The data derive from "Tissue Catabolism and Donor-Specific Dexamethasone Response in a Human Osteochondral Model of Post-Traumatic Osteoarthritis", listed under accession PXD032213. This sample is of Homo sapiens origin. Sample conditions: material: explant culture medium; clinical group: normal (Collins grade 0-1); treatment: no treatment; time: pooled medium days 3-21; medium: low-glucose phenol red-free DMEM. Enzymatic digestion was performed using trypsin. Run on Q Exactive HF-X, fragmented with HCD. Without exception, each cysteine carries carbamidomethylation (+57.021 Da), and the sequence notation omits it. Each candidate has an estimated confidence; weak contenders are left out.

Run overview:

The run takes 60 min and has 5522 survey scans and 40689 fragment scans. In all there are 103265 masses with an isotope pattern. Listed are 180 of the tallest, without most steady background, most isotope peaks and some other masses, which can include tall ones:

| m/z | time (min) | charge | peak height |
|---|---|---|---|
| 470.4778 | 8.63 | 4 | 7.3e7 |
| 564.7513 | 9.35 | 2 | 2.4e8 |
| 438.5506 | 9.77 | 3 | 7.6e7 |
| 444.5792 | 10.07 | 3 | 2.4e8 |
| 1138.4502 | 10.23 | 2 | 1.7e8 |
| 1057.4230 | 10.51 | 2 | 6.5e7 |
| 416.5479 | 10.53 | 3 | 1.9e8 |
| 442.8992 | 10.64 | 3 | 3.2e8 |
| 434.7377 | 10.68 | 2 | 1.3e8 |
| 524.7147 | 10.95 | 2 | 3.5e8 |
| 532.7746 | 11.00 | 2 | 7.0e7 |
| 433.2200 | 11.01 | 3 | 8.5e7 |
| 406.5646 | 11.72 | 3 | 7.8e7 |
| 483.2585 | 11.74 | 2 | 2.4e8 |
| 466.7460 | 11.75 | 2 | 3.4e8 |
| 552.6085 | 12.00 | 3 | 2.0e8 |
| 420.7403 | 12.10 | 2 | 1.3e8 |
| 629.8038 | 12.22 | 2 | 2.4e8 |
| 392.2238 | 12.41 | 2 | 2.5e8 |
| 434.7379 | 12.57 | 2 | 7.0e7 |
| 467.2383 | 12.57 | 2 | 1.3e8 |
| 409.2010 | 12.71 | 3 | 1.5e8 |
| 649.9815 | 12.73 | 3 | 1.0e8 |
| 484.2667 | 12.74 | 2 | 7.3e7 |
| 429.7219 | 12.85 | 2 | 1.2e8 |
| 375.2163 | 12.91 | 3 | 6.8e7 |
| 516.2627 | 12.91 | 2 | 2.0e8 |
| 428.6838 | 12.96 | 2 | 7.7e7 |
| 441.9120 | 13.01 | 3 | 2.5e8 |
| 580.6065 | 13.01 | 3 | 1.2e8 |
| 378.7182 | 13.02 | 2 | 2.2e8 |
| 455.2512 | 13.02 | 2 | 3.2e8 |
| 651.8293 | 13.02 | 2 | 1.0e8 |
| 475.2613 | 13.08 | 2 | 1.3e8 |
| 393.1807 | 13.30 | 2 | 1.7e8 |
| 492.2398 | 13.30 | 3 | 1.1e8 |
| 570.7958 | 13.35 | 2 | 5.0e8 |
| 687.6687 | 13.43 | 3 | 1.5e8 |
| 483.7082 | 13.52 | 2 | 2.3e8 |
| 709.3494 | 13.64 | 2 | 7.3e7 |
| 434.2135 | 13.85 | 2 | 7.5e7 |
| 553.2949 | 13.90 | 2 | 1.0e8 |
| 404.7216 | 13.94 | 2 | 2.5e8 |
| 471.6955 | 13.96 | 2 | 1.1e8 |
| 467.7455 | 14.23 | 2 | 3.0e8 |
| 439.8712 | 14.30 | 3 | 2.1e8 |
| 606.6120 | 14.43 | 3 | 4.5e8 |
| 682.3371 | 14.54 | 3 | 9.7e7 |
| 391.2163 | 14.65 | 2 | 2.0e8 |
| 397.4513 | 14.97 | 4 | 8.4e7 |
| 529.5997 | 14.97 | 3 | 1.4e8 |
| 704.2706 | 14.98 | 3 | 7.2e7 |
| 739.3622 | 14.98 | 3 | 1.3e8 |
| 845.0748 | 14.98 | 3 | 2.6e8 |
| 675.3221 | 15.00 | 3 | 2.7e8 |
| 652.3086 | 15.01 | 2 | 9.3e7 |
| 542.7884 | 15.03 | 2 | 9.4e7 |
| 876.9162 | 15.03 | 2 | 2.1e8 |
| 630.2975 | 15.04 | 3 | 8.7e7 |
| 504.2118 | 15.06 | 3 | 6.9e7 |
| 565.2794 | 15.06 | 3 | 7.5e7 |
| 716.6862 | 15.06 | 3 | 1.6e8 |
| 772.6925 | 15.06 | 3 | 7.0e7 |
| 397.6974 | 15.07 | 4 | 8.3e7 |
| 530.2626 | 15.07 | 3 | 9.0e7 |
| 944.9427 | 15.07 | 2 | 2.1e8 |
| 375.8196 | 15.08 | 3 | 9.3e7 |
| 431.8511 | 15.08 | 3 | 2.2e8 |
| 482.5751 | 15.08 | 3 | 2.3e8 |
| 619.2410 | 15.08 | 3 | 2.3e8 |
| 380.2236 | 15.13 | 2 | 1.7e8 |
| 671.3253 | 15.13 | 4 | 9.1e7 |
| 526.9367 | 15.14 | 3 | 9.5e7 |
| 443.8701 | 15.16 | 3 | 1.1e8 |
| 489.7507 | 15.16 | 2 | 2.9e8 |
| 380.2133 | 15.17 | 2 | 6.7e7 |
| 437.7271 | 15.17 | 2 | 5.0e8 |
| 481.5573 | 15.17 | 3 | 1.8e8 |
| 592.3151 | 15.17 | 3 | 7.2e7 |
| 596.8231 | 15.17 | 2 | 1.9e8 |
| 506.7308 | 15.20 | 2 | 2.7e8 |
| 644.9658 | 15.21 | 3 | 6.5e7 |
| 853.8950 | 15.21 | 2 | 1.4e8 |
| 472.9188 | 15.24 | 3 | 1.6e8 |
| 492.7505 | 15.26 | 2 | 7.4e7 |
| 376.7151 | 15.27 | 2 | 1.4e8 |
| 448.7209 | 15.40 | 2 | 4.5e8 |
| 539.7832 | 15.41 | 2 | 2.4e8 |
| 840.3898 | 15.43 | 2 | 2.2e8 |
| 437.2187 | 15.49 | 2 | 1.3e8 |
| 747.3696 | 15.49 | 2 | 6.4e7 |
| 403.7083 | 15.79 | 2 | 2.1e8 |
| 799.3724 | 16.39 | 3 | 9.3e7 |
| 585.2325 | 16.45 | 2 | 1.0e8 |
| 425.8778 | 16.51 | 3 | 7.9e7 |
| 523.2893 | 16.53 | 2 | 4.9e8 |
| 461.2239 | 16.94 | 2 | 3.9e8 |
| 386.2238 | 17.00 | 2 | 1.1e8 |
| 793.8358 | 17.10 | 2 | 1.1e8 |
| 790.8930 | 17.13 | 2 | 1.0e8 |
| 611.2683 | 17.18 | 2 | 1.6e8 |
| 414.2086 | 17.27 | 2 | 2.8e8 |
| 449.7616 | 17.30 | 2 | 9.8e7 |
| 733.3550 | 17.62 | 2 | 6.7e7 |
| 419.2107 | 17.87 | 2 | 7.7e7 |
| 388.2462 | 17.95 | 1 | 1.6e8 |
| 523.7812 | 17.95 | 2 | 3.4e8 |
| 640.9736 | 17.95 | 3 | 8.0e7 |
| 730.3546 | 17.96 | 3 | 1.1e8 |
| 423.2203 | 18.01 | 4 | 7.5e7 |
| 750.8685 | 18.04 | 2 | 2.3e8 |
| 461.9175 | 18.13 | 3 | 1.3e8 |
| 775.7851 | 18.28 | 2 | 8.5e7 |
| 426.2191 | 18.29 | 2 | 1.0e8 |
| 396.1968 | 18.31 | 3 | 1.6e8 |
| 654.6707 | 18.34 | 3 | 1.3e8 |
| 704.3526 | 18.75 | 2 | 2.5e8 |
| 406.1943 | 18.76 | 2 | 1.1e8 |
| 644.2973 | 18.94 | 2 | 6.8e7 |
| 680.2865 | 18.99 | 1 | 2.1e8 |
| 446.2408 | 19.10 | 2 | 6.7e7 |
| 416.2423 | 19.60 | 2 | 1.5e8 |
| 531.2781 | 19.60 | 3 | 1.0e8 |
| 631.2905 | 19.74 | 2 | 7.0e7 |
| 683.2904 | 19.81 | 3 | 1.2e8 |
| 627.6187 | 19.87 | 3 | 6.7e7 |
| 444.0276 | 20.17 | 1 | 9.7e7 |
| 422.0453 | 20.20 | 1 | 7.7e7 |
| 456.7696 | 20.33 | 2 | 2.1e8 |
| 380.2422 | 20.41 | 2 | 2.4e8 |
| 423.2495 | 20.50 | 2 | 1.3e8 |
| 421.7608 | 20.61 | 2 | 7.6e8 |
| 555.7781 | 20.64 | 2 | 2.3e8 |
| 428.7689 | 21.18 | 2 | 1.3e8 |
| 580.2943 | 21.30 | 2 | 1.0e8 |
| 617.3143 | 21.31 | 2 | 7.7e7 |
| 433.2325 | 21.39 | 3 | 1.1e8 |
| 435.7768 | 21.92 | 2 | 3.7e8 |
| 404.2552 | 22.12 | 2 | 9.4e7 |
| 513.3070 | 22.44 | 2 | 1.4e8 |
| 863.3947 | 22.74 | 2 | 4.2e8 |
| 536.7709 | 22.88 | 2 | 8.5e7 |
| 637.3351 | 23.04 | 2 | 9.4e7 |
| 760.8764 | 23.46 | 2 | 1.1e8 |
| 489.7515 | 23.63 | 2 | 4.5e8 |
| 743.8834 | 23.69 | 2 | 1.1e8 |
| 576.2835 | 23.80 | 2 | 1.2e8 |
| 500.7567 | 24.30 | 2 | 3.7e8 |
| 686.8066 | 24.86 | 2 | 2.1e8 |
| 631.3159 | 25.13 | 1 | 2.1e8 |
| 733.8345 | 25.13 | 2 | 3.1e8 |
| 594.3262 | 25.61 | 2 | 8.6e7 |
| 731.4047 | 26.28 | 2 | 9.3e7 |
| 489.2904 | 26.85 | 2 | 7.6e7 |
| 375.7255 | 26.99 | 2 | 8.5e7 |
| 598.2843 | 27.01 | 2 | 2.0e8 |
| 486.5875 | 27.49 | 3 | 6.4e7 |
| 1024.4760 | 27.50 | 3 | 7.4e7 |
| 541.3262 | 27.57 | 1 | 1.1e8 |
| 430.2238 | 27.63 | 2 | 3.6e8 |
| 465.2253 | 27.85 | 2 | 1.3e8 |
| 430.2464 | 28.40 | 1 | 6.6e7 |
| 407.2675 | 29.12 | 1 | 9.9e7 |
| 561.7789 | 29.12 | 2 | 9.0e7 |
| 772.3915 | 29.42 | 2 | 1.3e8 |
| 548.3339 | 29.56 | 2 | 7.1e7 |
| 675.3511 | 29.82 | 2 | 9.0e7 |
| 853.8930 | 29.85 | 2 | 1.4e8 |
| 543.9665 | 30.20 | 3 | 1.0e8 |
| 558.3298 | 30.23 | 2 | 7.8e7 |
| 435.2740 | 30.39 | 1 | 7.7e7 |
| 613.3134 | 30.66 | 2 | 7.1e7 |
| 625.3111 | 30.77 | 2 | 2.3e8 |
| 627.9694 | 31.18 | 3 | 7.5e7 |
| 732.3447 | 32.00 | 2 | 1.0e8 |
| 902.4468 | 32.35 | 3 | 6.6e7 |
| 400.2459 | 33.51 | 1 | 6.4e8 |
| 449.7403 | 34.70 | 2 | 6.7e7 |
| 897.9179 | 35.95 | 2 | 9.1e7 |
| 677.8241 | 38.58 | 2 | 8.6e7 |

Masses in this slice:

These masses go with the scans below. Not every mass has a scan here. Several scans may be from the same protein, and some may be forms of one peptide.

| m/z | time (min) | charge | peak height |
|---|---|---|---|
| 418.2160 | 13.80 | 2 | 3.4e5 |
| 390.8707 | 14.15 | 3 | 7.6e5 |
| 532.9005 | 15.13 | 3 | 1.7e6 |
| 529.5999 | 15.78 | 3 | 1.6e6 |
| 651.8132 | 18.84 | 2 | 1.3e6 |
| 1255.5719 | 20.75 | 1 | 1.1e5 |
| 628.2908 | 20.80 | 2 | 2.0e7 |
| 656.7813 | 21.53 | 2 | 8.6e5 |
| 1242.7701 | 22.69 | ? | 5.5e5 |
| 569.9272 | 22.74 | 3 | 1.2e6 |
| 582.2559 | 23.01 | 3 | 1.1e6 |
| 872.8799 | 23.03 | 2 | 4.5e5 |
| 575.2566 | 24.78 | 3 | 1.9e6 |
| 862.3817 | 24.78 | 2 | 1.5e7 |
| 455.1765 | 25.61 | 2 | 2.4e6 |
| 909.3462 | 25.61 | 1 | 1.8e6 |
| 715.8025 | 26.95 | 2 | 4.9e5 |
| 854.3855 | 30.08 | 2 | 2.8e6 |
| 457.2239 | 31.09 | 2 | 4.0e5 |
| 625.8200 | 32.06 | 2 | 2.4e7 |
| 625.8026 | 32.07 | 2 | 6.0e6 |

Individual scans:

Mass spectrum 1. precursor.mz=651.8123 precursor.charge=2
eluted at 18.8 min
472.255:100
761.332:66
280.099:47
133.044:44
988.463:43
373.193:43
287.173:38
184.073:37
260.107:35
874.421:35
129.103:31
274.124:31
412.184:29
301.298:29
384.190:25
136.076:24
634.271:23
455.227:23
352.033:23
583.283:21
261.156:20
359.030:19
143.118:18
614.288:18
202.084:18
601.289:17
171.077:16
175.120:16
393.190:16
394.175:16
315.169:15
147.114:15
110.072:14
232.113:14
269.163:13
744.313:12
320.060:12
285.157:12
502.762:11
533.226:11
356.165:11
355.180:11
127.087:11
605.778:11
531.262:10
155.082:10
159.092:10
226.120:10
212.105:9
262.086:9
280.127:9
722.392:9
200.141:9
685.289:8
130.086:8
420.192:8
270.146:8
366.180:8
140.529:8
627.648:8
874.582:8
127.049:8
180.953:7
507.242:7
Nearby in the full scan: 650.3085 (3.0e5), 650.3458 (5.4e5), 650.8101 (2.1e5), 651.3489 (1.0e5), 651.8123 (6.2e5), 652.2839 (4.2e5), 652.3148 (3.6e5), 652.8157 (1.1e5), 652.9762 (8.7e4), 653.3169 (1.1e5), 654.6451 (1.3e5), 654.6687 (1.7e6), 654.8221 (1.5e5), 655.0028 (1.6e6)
Proposed peptide: GSGLNLCEPNNK
Match confidence: almost certain
Other contenders: n/a
Protein: Serotransferrin (TF, P02787)
Fragment assignments:
  127.05 b2-H2O+
  129.10 y1-H2O+
  130.09 y1-NH3+
  133.04 imm(C(cam))
  147.11 y1+
  184.07 b3-H2O+
  202.08 b3+
  261.16 y2+
  285.16 internal-GLN
  287.17 a4+
  315.17 b4+
  412.18 b5-NH3+
  455.23 y4-NH3+
  472.26 y4+
  583.28 y5-H2O+
  744.31 y6-NH3+
  761.33 y6+
  874.42 y7+
  988.46 y8+

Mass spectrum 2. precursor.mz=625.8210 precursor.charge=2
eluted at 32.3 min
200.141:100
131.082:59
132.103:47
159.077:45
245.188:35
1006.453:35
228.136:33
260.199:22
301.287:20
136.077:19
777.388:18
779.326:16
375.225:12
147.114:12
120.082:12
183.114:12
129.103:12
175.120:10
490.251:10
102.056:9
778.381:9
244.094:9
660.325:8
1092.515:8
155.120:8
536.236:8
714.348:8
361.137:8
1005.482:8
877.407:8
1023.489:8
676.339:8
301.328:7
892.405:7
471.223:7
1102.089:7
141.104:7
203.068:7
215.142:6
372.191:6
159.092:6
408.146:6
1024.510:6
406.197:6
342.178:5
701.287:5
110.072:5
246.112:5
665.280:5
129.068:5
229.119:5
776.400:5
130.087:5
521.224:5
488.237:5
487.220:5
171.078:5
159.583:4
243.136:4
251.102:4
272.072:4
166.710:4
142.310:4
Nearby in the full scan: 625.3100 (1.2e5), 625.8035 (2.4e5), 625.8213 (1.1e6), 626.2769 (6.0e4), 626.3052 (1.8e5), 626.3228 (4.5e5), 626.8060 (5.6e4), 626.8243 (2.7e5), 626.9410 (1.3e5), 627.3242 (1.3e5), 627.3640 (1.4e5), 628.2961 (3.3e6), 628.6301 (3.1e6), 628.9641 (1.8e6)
Proposed peptide: NLNEKDYELL
Match confidence: almost certain
Other contenders: n/a
Protein: Serotransferrin (TF, P02787)
Fragment assignments:
  102.06 imm(E)
  132.10 y1+
  136.08 imm(Y)
  200.14 a2+
  228.14 b2+
  245.19 y2+
  342.18 b3+
  372.19 internal-NEK
  406.20 internal-YEL
  408.15 internal-DYE
  471.22 b4+
  487.22 internal-NEKD
  521.22 internal-DYEL
  536.24 internal-EKDY
  714.35 b6+
  877.41 b7+
  1005.48 y8-H2O+
  1006.45 b8+

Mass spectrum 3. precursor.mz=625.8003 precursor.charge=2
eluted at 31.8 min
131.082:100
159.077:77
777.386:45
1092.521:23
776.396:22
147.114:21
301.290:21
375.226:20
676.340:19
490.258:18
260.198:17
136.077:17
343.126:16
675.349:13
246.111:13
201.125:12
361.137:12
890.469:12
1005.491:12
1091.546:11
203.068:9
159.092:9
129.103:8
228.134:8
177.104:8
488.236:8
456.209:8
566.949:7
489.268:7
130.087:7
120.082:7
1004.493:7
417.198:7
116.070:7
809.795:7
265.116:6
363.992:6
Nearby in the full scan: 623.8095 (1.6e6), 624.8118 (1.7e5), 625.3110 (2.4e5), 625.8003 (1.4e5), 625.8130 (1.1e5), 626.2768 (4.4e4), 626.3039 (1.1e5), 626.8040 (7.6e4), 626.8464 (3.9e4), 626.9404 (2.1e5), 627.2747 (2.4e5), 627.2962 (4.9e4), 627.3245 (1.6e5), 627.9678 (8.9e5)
Proposed peptide: SASDLTWDN(+0.98)LK
Match confidence: almost certain
Other contenders: n/a
Protein: Serotransferrin (TF, P02787)
Fragment assignments:
  129.10 y1-H2O+
  130.09 y1-NH3+
  131.08 a2+
  147.11 y1+
  159.08 b2+
  159.09 imm(W)
  203.07 internal-SD
  246.11 b3+
  260.20 y2+
  343.13 b4-H2O+
  361.14 b4+
  375.23 y3+
  417.20 internal-SDLT
  456.21 b5-H2O+
  490.26 y4+
  676.34 y5+
  777.39 y6+
  890.47 y7+
  1005.49 y8+
  1092.52 y9+

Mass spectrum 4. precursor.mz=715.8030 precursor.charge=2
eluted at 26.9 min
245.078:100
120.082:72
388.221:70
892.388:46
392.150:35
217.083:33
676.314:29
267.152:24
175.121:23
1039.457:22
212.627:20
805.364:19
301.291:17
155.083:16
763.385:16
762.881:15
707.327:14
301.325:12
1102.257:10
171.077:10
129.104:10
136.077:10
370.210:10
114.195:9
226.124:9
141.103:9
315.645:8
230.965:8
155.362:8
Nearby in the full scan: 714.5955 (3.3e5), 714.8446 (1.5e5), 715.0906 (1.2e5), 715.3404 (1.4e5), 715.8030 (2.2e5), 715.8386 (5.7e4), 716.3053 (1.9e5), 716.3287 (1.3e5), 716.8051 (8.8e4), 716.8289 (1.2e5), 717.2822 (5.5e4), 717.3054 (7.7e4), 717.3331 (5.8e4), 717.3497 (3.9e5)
Proposed peptide: DEFFSEGCAPGSK
Match confidence: almost certain
Other contenders: n/a
Protein: Serotransferrin (TF, P02787)
Fragment assignments:
  120.08 imm(F)
  129.10 y1-H2O+
  155.08 internal-PG
  217.08 a2+
  245.08 b2+
  370.21 y4-H2O+
  388.22 y4+
  392.15 b3+
  676.31 y7+
  892.39 y9+
  1039.46 y10+

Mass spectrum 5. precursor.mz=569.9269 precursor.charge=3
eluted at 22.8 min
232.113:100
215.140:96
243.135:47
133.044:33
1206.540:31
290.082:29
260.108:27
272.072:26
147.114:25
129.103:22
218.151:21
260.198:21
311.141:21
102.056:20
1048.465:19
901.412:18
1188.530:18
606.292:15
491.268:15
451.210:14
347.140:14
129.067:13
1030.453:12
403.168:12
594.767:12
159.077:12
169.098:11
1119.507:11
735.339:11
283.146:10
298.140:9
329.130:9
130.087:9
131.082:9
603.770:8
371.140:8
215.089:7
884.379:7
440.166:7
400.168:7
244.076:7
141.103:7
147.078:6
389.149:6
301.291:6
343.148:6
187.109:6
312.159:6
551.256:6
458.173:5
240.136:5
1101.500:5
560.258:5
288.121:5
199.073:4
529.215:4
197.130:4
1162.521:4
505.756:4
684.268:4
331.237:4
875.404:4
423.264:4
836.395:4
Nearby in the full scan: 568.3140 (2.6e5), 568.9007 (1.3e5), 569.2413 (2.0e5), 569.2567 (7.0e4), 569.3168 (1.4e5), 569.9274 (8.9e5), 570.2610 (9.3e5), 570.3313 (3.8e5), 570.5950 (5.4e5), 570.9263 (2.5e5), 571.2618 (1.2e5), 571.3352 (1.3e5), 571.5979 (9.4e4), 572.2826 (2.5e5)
Proposed peptide: IECVSAET(-18.01)TEDCIAK
Match confidence: about even
Other contenders: IECVSAE(-18.01)TTEDCIAK, less likely; IECVSAETT(-18.01)EDCIAK, less likely
Protein: Serotransferrin (TF, P02787)
Fragment assignments (best match):
  102.06 imm(E)
  129.10 y1-H2O+
  130.09 y1-NH3+
  131.08 internal-SA-CO
  133.04 imm(C(cam))
  147.11 y1+
  159.08 internal-SA
  169.10 internal-VS-H2O
  187.11 internal-VS
  215.14 a2+
  218.15 y2+
  232.11 internal-CV-CO
  243.14 b2+
  260.11 internal-CV
  272.07 internal-EC-H2O
  288.12 internal-SAE
  290.08 internal-EC
  329.13 internal-CVS-H2O
  331.24 y3+
  347.14 internal-CVS
  371.14 internal-ECV-H2O
  389.15 internal-ECV
  403.17 b3+
  451.21 y8-H2O++
  491.27 y4+
  551.26 y10-H2O++
  560.26 y10++
  594.77 y11-H2O++
  603.77 y11++
  606.29 y5+
  735.34 y6+
  836.40 y7+
  901.41 y8-H2O+
  1030.45 y9-H2O+
  1048.47 y9+
  1101.50 y10-H2O+
  1119.51 y10+
  1188.53 y11-H2O+
  1206.54 y11+

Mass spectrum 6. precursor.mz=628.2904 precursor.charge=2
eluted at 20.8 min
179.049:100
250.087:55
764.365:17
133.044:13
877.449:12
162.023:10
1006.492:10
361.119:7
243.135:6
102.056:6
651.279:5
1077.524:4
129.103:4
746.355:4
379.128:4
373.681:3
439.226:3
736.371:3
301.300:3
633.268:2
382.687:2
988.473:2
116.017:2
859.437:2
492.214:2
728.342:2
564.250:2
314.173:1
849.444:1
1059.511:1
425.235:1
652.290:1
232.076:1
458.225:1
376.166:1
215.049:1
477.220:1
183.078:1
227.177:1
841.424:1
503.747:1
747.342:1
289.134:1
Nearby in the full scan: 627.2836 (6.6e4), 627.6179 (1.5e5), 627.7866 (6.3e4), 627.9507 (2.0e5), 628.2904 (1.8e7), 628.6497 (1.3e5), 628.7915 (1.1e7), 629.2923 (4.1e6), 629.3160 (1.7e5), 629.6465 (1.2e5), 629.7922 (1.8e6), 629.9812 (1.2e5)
Proposed peptide: KCSTSSLLEAC
Match confidence: almost certain
Other contenders: n/a
Protein: Serotransferrin (TF, P02787)
Fragment assignments:
  102.06 imm(E)
  133.04 imm(C(cam))
  179.05 y1+
  227.18 internal-LL
  232.08 y2-H2O+
  243.14 internal-LE
  250.09 y2+
  289.13 b2+
  314.17 internal-LEA
  361.12 y3-H2O+
  373.68 b7-H2O++
  376.17 b3+
  379.13 y3+
  382.69 b7++
  439.23 b8++
  477.22 b4+
  492.21 y4+
  503.75 b9++
  564.25 b5+
  633.27 b6-H2O+
  651.28 b6+
  736.37 a7+
  746.36 b7-H2O+
  747.34 b7-NH3+
  764.37 b7+
  859.44 b8-H2O+
  877.45 b8+
  988.47 b9-H2O+
  1006.49 b9+
  1059.51 b10-H2O+
  1077.52 b10+

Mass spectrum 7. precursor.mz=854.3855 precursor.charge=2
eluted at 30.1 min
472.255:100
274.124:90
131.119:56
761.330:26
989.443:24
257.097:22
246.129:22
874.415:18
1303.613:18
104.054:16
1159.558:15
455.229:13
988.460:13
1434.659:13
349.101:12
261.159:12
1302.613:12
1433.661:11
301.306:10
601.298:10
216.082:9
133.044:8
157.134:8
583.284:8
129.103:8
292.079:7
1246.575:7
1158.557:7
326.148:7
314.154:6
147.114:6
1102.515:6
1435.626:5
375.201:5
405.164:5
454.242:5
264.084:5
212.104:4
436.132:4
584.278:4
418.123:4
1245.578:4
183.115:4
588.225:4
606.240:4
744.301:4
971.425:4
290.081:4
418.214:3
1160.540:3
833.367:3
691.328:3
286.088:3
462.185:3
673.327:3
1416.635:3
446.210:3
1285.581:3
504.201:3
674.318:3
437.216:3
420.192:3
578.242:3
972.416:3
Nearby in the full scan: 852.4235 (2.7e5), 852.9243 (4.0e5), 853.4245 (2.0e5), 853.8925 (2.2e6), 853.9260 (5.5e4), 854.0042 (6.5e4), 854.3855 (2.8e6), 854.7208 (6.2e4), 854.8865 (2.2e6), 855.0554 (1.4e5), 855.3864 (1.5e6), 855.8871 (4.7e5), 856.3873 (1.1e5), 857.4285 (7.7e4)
Compared with scan 1, this peptide measures about 405.15 Da heavier. Shared peaks include that scan's y1+, y2+, y4+, y6+ and y7+.
Proposed peptide: LCMGSGLN(+0.98)LCEPNNK
Match confidence: almost certain
Other contenders: n/a
Protein: Serotransferrin (TF, P02787)
Fragment assignments:
  104.05 imm(M)
  129.10 y1-H2O+
  133.04 imm(C(cam))
  147.11 y1+
  212.10 internal-PN
  246.13 a2+
  261.16 y2+
  264.08 internal-CM-CO
  274.12 b2+
  290.08 internal-CE
  292.08 internal-CM
  326.15 internal-PNN
  349.10 internal-CMG
  375.20 y3+
  405.16 b3+
  436.13 internal-CMGS
  454.24 y4-H2O+
  455.23 y4-NH3+
  462.19 b4+
  472.26 y4+
  578.24 a6+
  583.28 y5-H2O+
  584.28 y5-NH3+
  588.23 b6-H2O+
  601.30 y5+
  606.24 b6+
  744.30 y6-NH3+
  761.33 y6+
  874.42 y7+
  971.43 y8-H2O+
  972.42 y8-NH3+
  989.44 y8+
  1102.52 y9+
  1159.56 y10+
  1246.58 y11+
  1285.58 y12-H2O+
  1303.61 y12+
  1416.64 y13-H2O+
  1434.66 y13+

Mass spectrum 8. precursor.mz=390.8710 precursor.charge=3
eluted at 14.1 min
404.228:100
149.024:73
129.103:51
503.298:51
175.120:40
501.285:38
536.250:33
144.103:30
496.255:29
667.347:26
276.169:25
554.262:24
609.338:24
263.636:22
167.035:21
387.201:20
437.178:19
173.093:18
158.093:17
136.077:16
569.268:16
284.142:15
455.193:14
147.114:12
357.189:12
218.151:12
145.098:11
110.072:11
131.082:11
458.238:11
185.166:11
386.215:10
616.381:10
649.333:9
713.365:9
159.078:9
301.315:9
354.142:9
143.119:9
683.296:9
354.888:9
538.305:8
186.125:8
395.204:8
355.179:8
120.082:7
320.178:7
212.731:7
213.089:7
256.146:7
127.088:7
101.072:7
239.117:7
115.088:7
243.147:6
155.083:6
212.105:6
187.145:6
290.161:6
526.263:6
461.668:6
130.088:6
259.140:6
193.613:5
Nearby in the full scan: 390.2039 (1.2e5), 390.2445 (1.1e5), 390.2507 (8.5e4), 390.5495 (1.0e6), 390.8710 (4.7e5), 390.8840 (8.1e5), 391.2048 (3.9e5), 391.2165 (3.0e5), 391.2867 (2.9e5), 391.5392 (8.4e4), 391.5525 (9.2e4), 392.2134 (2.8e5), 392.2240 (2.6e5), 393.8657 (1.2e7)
Proposed peptide: TGGKNPDPWAK
Match confidence: almost certain
Other contenders: n/a
Protein: Serotransferrin (TF, P02787)
Fragment assignments:
  129.10 y1-H2O+
  130.09 y1-NH3+
  131.08 a2+
  147.11 y1+
  159.08 b2+
  218.15 y2+
  243.15 internal-GGK
  355.18 internal-PWA
  357.19 y6++
  387.20 y3-NH3+
  404.23 y3+
  458.24 b5+
  501.29 y4+
  713.37 y6+

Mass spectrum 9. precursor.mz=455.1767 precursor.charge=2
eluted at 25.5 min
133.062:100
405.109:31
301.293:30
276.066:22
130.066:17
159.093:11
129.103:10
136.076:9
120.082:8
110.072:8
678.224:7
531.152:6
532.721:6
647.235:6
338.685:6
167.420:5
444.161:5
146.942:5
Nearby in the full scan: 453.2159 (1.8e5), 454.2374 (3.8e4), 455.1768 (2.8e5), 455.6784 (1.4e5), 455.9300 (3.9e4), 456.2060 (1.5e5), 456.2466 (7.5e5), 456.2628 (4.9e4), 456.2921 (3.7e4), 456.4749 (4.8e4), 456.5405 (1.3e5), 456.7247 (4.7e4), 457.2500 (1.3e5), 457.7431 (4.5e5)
Proposed peptide: CDEWSVN
Match confidence: highly likely
Other contenders: n/a
Protein: Serotransferrin (TF, P02787)
Fragment assignments:
  133.06 y1+
  159.09 imm(W)
  276.07 b2+
  405.11 b3+
  678.22 b5+

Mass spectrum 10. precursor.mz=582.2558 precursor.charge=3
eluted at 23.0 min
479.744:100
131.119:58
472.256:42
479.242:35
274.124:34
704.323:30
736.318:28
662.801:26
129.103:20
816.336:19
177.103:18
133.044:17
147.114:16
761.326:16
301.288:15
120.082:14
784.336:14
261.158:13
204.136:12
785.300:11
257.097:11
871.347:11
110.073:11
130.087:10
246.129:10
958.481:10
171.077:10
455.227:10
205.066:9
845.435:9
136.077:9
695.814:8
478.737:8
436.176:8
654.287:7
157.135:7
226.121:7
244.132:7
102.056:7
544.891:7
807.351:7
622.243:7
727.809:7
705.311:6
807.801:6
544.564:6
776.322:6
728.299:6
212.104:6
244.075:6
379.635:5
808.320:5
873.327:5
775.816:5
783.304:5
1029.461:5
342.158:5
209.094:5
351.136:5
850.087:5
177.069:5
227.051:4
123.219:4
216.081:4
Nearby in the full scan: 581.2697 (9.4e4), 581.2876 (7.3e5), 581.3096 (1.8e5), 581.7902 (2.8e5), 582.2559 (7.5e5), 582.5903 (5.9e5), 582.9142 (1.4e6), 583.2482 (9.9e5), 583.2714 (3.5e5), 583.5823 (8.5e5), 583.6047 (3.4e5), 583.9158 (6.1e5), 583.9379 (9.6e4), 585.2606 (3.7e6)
Against scan 7, the neutral mass is about 36.99 Da heavier. Recurring here: that scan's b2+, y1+, y2+ and y4+.
Proposed peptide: LCM(+15.99)GSGLNLCEPNNK + a sodium ion in place of a proton (+21.982 Da) (site open)
Match confidence: highly likely
Other contenders: n/a
Protein: Serotransferrin (TF, P02787)
Fragment assignments:
  129.10 y1-H2O+
  130.09 y1-NH3+
  133.04 imm(C(cam))
  147.11 y1+
  244.13 y2-NH3+
  246.13 a2+
  261.16 y2+
  274.12 b2+
  455.23 y4-NH3+
  472.26 y4+
  544.56 y14+++
  622.24 b6+
  654.29 y12-NH3++
  662.80 y12++
  704.32 y13-CH4SO++
  727.81 y13-NH3++
  736.32 y13++
  783.30 y6+
  784.34 y14-CH4SO++
  816.34 y14++

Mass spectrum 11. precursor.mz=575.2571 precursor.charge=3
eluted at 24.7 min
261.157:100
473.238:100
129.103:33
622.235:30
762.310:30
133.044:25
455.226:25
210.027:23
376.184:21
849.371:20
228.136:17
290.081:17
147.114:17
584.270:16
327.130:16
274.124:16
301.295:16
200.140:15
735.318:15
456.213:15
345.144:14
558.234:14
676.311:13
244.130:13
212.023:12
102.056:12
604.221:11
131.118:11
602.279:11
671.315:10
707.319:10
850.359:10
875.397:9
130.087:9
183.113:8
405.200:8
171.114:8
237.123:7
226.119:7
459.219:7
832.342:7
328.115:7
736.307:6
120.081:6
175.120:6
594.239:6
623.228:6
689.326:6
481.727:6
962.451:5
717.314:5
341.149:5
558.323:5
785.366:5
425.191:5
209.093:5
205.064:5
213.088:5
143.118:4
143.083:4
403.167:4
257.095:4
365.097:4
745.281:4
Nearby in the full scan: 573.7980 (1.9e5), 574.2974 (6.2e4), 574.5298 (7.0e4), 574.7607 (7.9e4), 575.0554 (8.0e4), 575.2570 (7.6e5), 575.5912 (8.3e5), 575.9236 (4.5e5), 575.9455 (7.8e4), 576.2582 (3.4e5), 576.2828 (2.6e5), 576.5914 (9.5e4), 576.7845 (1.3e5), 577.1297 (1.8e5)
Relative to scan 7, this peptide measures about 15.99 Da heavier. The peaks in common include that scan's b2+, y1+ and y2+. Moved by the same mass: that scan's b6+ to 622.24.
Proposed peptide: LCM(+15.99)GSGLNLCEPN(+0.98)NK
Match confidence: highly likely
Other contenders: LCM(+15.99)GSGLNLCEPNN(+0.98)K, less likely
Protein: Serotransferrin (TF, P02787)
Fragment assignments (best match):
  102.06 imm(E)
  129.10 y1-H2O+
  130.09 y1-NH3+
  133.04 imm(C(cam))
  143.12 internal-GL-CO
  147.11 y1+
  171.11 internal-GL
  200.14 internal-LN-CO
  205.06 internal-M(+15.99)G
  213.09 internal-PN(+0.98)
  228.14 internal-LN
  237.12 y4++
  244.13 y2-NH3+
  261.16 y2+
  274.12 b2+
  290.08 internal-CE
  327.13 internal-PN(+0.98)N
  365.10 internal-CM(+15.99)G
  376.18 y3+
  403.17 internal-LCE
  455.23 y4-H2O+
  456.21 y4-NH3+
  473.24 y4+
  558.23 b6-CH4SO+
  584.27 y5-H2O+
  594.24 a6+
  602.28 y5+
  604.22 b6-H2O+
  622.24 b6+
  717.31 b7-H2O+
  735.32 b7+
  745.28 y6-NH3+
  762.31 y6+
  785.37 b8-CH4SO+
  832.34 b8-NH3+
  849.37 b8+
  875.40 y7+
  962.45 b9+

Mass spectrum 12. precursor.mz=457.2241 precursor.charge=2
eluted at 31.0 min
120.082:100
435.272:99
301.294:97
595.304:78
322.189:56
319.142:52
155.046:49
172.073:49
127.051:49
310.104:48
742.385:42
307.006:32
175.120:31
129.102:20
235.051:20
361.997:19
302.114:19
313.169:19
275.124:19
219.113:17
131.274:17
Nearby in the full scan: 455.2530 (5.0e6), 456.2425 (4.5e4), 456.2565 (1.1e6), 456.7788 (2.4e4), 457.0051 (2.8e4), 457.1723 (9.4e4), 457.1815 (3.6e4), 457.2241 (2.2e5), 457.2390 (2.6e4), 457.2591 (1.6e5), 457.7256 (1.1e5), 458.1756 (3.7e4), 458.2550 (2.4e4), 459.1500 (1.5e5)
Proposed peptide: GNFCLFR
Match confidence: almost certain
Other contenders: n/a
Protein: Serotransferrin (TF, P02787)
Fragment assignments:
  120.08 imm(F)
  155.05 b2-NH3+
  172.07 b2+
  175.12 y1+
  302.11 b3-NH3+
  319.14 b3+
  322.19 y2+
  435.27 y3+
  595.30 y4+

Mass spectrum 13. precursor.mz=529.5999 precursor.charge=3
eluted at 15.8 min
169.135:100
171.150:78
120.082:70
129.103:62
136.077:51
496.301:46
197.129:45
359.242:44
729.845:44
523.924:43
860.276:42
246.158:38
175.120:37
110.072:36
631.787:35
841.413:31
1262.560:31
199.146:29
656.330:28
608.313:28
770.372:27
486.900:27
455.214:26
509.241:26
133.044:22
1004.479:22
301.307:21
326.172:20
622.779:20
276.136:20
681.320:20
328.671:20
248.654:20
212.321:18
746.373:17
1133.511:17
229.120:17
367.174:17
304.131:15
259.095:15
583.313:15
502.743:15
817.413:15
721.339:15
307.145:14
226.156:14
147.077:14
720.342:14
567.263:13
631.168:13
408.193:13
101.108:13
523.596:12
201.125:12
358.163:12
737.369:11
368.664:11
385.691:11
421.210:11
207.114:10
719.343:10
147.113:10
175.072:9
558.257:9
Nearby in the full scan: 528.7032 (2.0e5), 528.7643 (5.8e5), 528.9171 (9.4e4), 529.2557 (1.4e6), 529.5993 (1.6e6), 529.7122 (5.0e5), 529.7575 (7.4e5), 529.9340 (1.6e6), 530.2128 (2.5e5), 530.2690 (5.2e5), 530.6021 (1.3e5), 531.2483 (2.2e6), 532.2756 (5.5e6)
Proposed peptide: KPVEEYANCHLAR
Match confidence: almost certain
Other contenders: n/a
Protein: Serotransferrin (TF, P02787)
Fragment assignments:
  101.11 a1+
  110.07 imm(H)
  133.04 imm(C(cam))
  136.08 imm(Y)
  169.14 internal-PV-CO
  175.12 y1+
  197.13 internal-PV
  201.13 internal-VE-CO
  226.16 b2+
  229.12 internal-VE
  246.16 y2+
  248.65 y4++
  259.10 internal-EE
  326.17 internal-PVE
  328.67 y5++
  358.16 internal-VEE
  359.24 y3+
  385.69 y6++
  421.21 y7++
  455.21 internal-PVEE
  486.90 y12+++
  496.30 y4+
  502.74 y8++
  523.60 p-H2O+++
  523.92 p-NH3+++
  558.26 y9-H2O++
  567.26 y9++
  583.31 b5+
  622.78 y10-H2O++
  631.79 y10++
  656.33 y5+
  681.32 y11++
  721.34 y12-NH3++
  729.85 y12++
  746.37 b6+
  770.37 y6+
  817.41 b7+
  841.41 y7+
  1004.48 y8+
  1133.51 y9+
  1262.56 y10+

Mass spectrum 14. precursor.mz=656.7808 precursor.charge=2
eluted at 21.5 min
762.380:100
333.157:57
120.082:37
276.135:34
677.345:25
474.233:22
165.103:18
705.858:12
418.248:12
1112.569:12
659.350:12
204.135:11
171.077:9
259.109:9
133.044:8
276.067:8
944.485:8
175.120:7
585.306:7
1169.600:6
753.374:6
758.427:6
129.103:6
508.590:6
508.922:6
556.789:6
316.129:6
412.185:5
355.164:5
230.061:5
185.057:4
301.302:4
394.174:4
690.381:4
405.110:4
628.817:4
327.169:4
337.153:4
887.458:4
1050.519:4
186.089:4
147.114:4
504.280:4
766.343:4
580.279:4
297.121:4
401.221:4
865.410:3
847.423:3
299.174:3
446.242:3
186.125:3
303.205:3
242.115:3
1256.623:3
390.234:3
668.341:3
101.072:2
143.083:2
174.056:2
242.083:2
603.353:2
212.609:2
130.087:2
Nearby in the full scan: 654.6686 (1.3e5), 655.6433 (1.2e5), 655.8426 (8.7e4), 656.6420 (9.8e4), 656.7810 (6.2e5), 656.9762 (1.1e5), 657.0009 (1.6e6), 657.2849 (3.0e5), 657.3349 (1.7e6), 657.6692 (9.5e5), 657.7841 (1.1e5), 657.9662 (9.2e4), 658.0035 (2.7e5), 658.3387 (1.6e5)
Proposed peptide: CDEW(+31.99)SVNSVGK
Match confidence: about even
Other contenders: n/a
Protein: Serotransferrin (TF, P02787), if the peptide is right
Fragment assignments:
  129.10 y1-H2O+
  130.09 y1-NH3+
  133.04 a1+
  147.11 y1+
  186.13 y2-H2O+
  204.14 y2+
  276.07 b2+
  303.21 y3+
  390.23 y4+
  405.11 b3+
  504.28 y5+
  603.35 y6+
  690.38 y7+

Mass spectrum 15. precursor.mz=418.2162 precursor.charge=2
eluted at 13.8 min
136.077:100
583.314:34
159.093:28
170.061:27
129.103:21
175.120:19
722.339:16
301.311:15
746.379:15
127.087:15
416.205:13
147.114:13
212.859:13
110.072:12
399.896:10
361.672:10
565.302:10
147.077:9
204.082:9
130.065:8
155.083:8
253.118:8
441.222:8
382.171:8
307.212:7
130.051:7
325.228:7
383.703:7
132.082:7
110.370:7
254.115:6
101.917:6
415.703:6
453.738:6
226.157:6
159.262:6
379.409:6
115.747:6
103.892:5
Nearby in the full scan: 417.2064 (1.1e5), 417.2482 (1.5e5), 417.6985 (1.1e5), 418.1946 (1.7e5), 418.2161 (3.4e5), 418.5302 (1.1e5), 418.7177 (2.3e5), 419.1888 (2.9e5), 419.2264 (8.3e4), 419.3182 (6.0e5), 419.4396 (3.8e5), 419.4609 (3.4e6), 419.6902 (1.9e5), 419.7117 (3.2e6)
Against scan 13, this peptide measures about 751.36 Da lighter. The peaks in common include that scan's b2+, b5+ and b6+. Moved by the same mass: that scan's y8+ to 253.12 (y2+ here).
Proposed peptide: KPVEEYA
Match confidence: highly likely
Other contenders: n/a
Protein: Serotransferrin (TF, P02787)
Fragment assignments:
  136.08 imm(Y)
  226.16 b2+
  253.12 y2+
  307.21 b3-H2O+
  325.23 b3+
  565.30 b5-H2O+
  583.31 b5+
  746.38 b6+

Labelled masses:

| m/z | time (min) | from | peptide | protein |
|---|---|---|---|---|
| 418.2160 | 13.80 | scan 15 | KPVEEYA | TF |
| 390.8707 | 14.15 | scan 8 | TGGKNPDPWAK | TF |
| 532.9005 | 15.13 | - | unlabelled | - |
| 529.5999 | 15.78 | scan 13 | KPVEEYANCHLAR | TF |
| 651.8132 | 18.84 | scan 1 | GSGLNLCEPNNK | TF |
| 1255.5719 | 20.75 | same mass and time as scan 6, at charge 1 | KCSTSSLLEAC | TF |
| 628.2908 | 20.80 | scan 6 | KCSTSSLLEAC | TF |
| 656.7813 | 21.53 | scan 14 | CDEW(+31.99)SVNSVGK (only a guess) | TF, if the peptide is right |
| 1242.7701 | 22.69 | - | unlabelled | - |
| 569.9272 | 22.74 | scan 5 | IECVSAET(-18.01)TEDCIAK (site uncertain) | TF |
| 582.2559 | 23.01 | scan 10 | LCM(+15.99)GSGLNLCEPNNK with a sodium ion in place of a proton (+21.982 Da); the site is not settled | TF |
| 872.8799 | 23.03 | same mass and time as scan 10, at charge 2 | LCM(+15.99)GSGLNLCEPNNK, carrying a sodium ion in place of a proton (+21.982 Da) at an undetermined site | TF |
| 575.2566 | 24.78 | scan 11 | LCM(+15.99)GSGLNLCEPN(+0.98)NK (site uncertain) | TF |
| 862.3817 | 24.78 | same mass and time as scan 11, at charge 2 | LCM(+15.99)GSGLNLCEPN(+0.98)NK (site uncertain) | TF |
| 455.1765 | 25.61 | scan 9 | CDEWSVN | TF |
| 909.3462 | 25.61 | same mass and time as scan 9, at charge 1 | CDEWSVN | TF |
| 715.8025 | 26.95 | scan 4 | DEFFSEGCAPGSK | TF |
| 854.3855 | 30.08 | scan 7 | LCMGSGLN(+0.98)LCEPNNK | TF |
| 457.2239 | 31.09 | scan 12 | GNFCLFR | TF |
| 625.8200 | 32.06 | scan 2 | NLNEKDYELL | TF |
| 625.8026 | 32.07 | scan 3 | SASDLTWDN(+0.98)LK | TF |

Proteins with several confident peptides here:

- Scans 1, 2, 3, 4, 5, 6, 7, 8, 9, 10, 11, 12, 13 and 15: 12 peptides of Serotransferrin (TF, P02787). These scans cover residues 374-380, 385-399, 454-464, 496-508, 516-530, 561-581, 588-600, 636-642 and 683-693 of its 698 residues. Scan 14 may belong here too.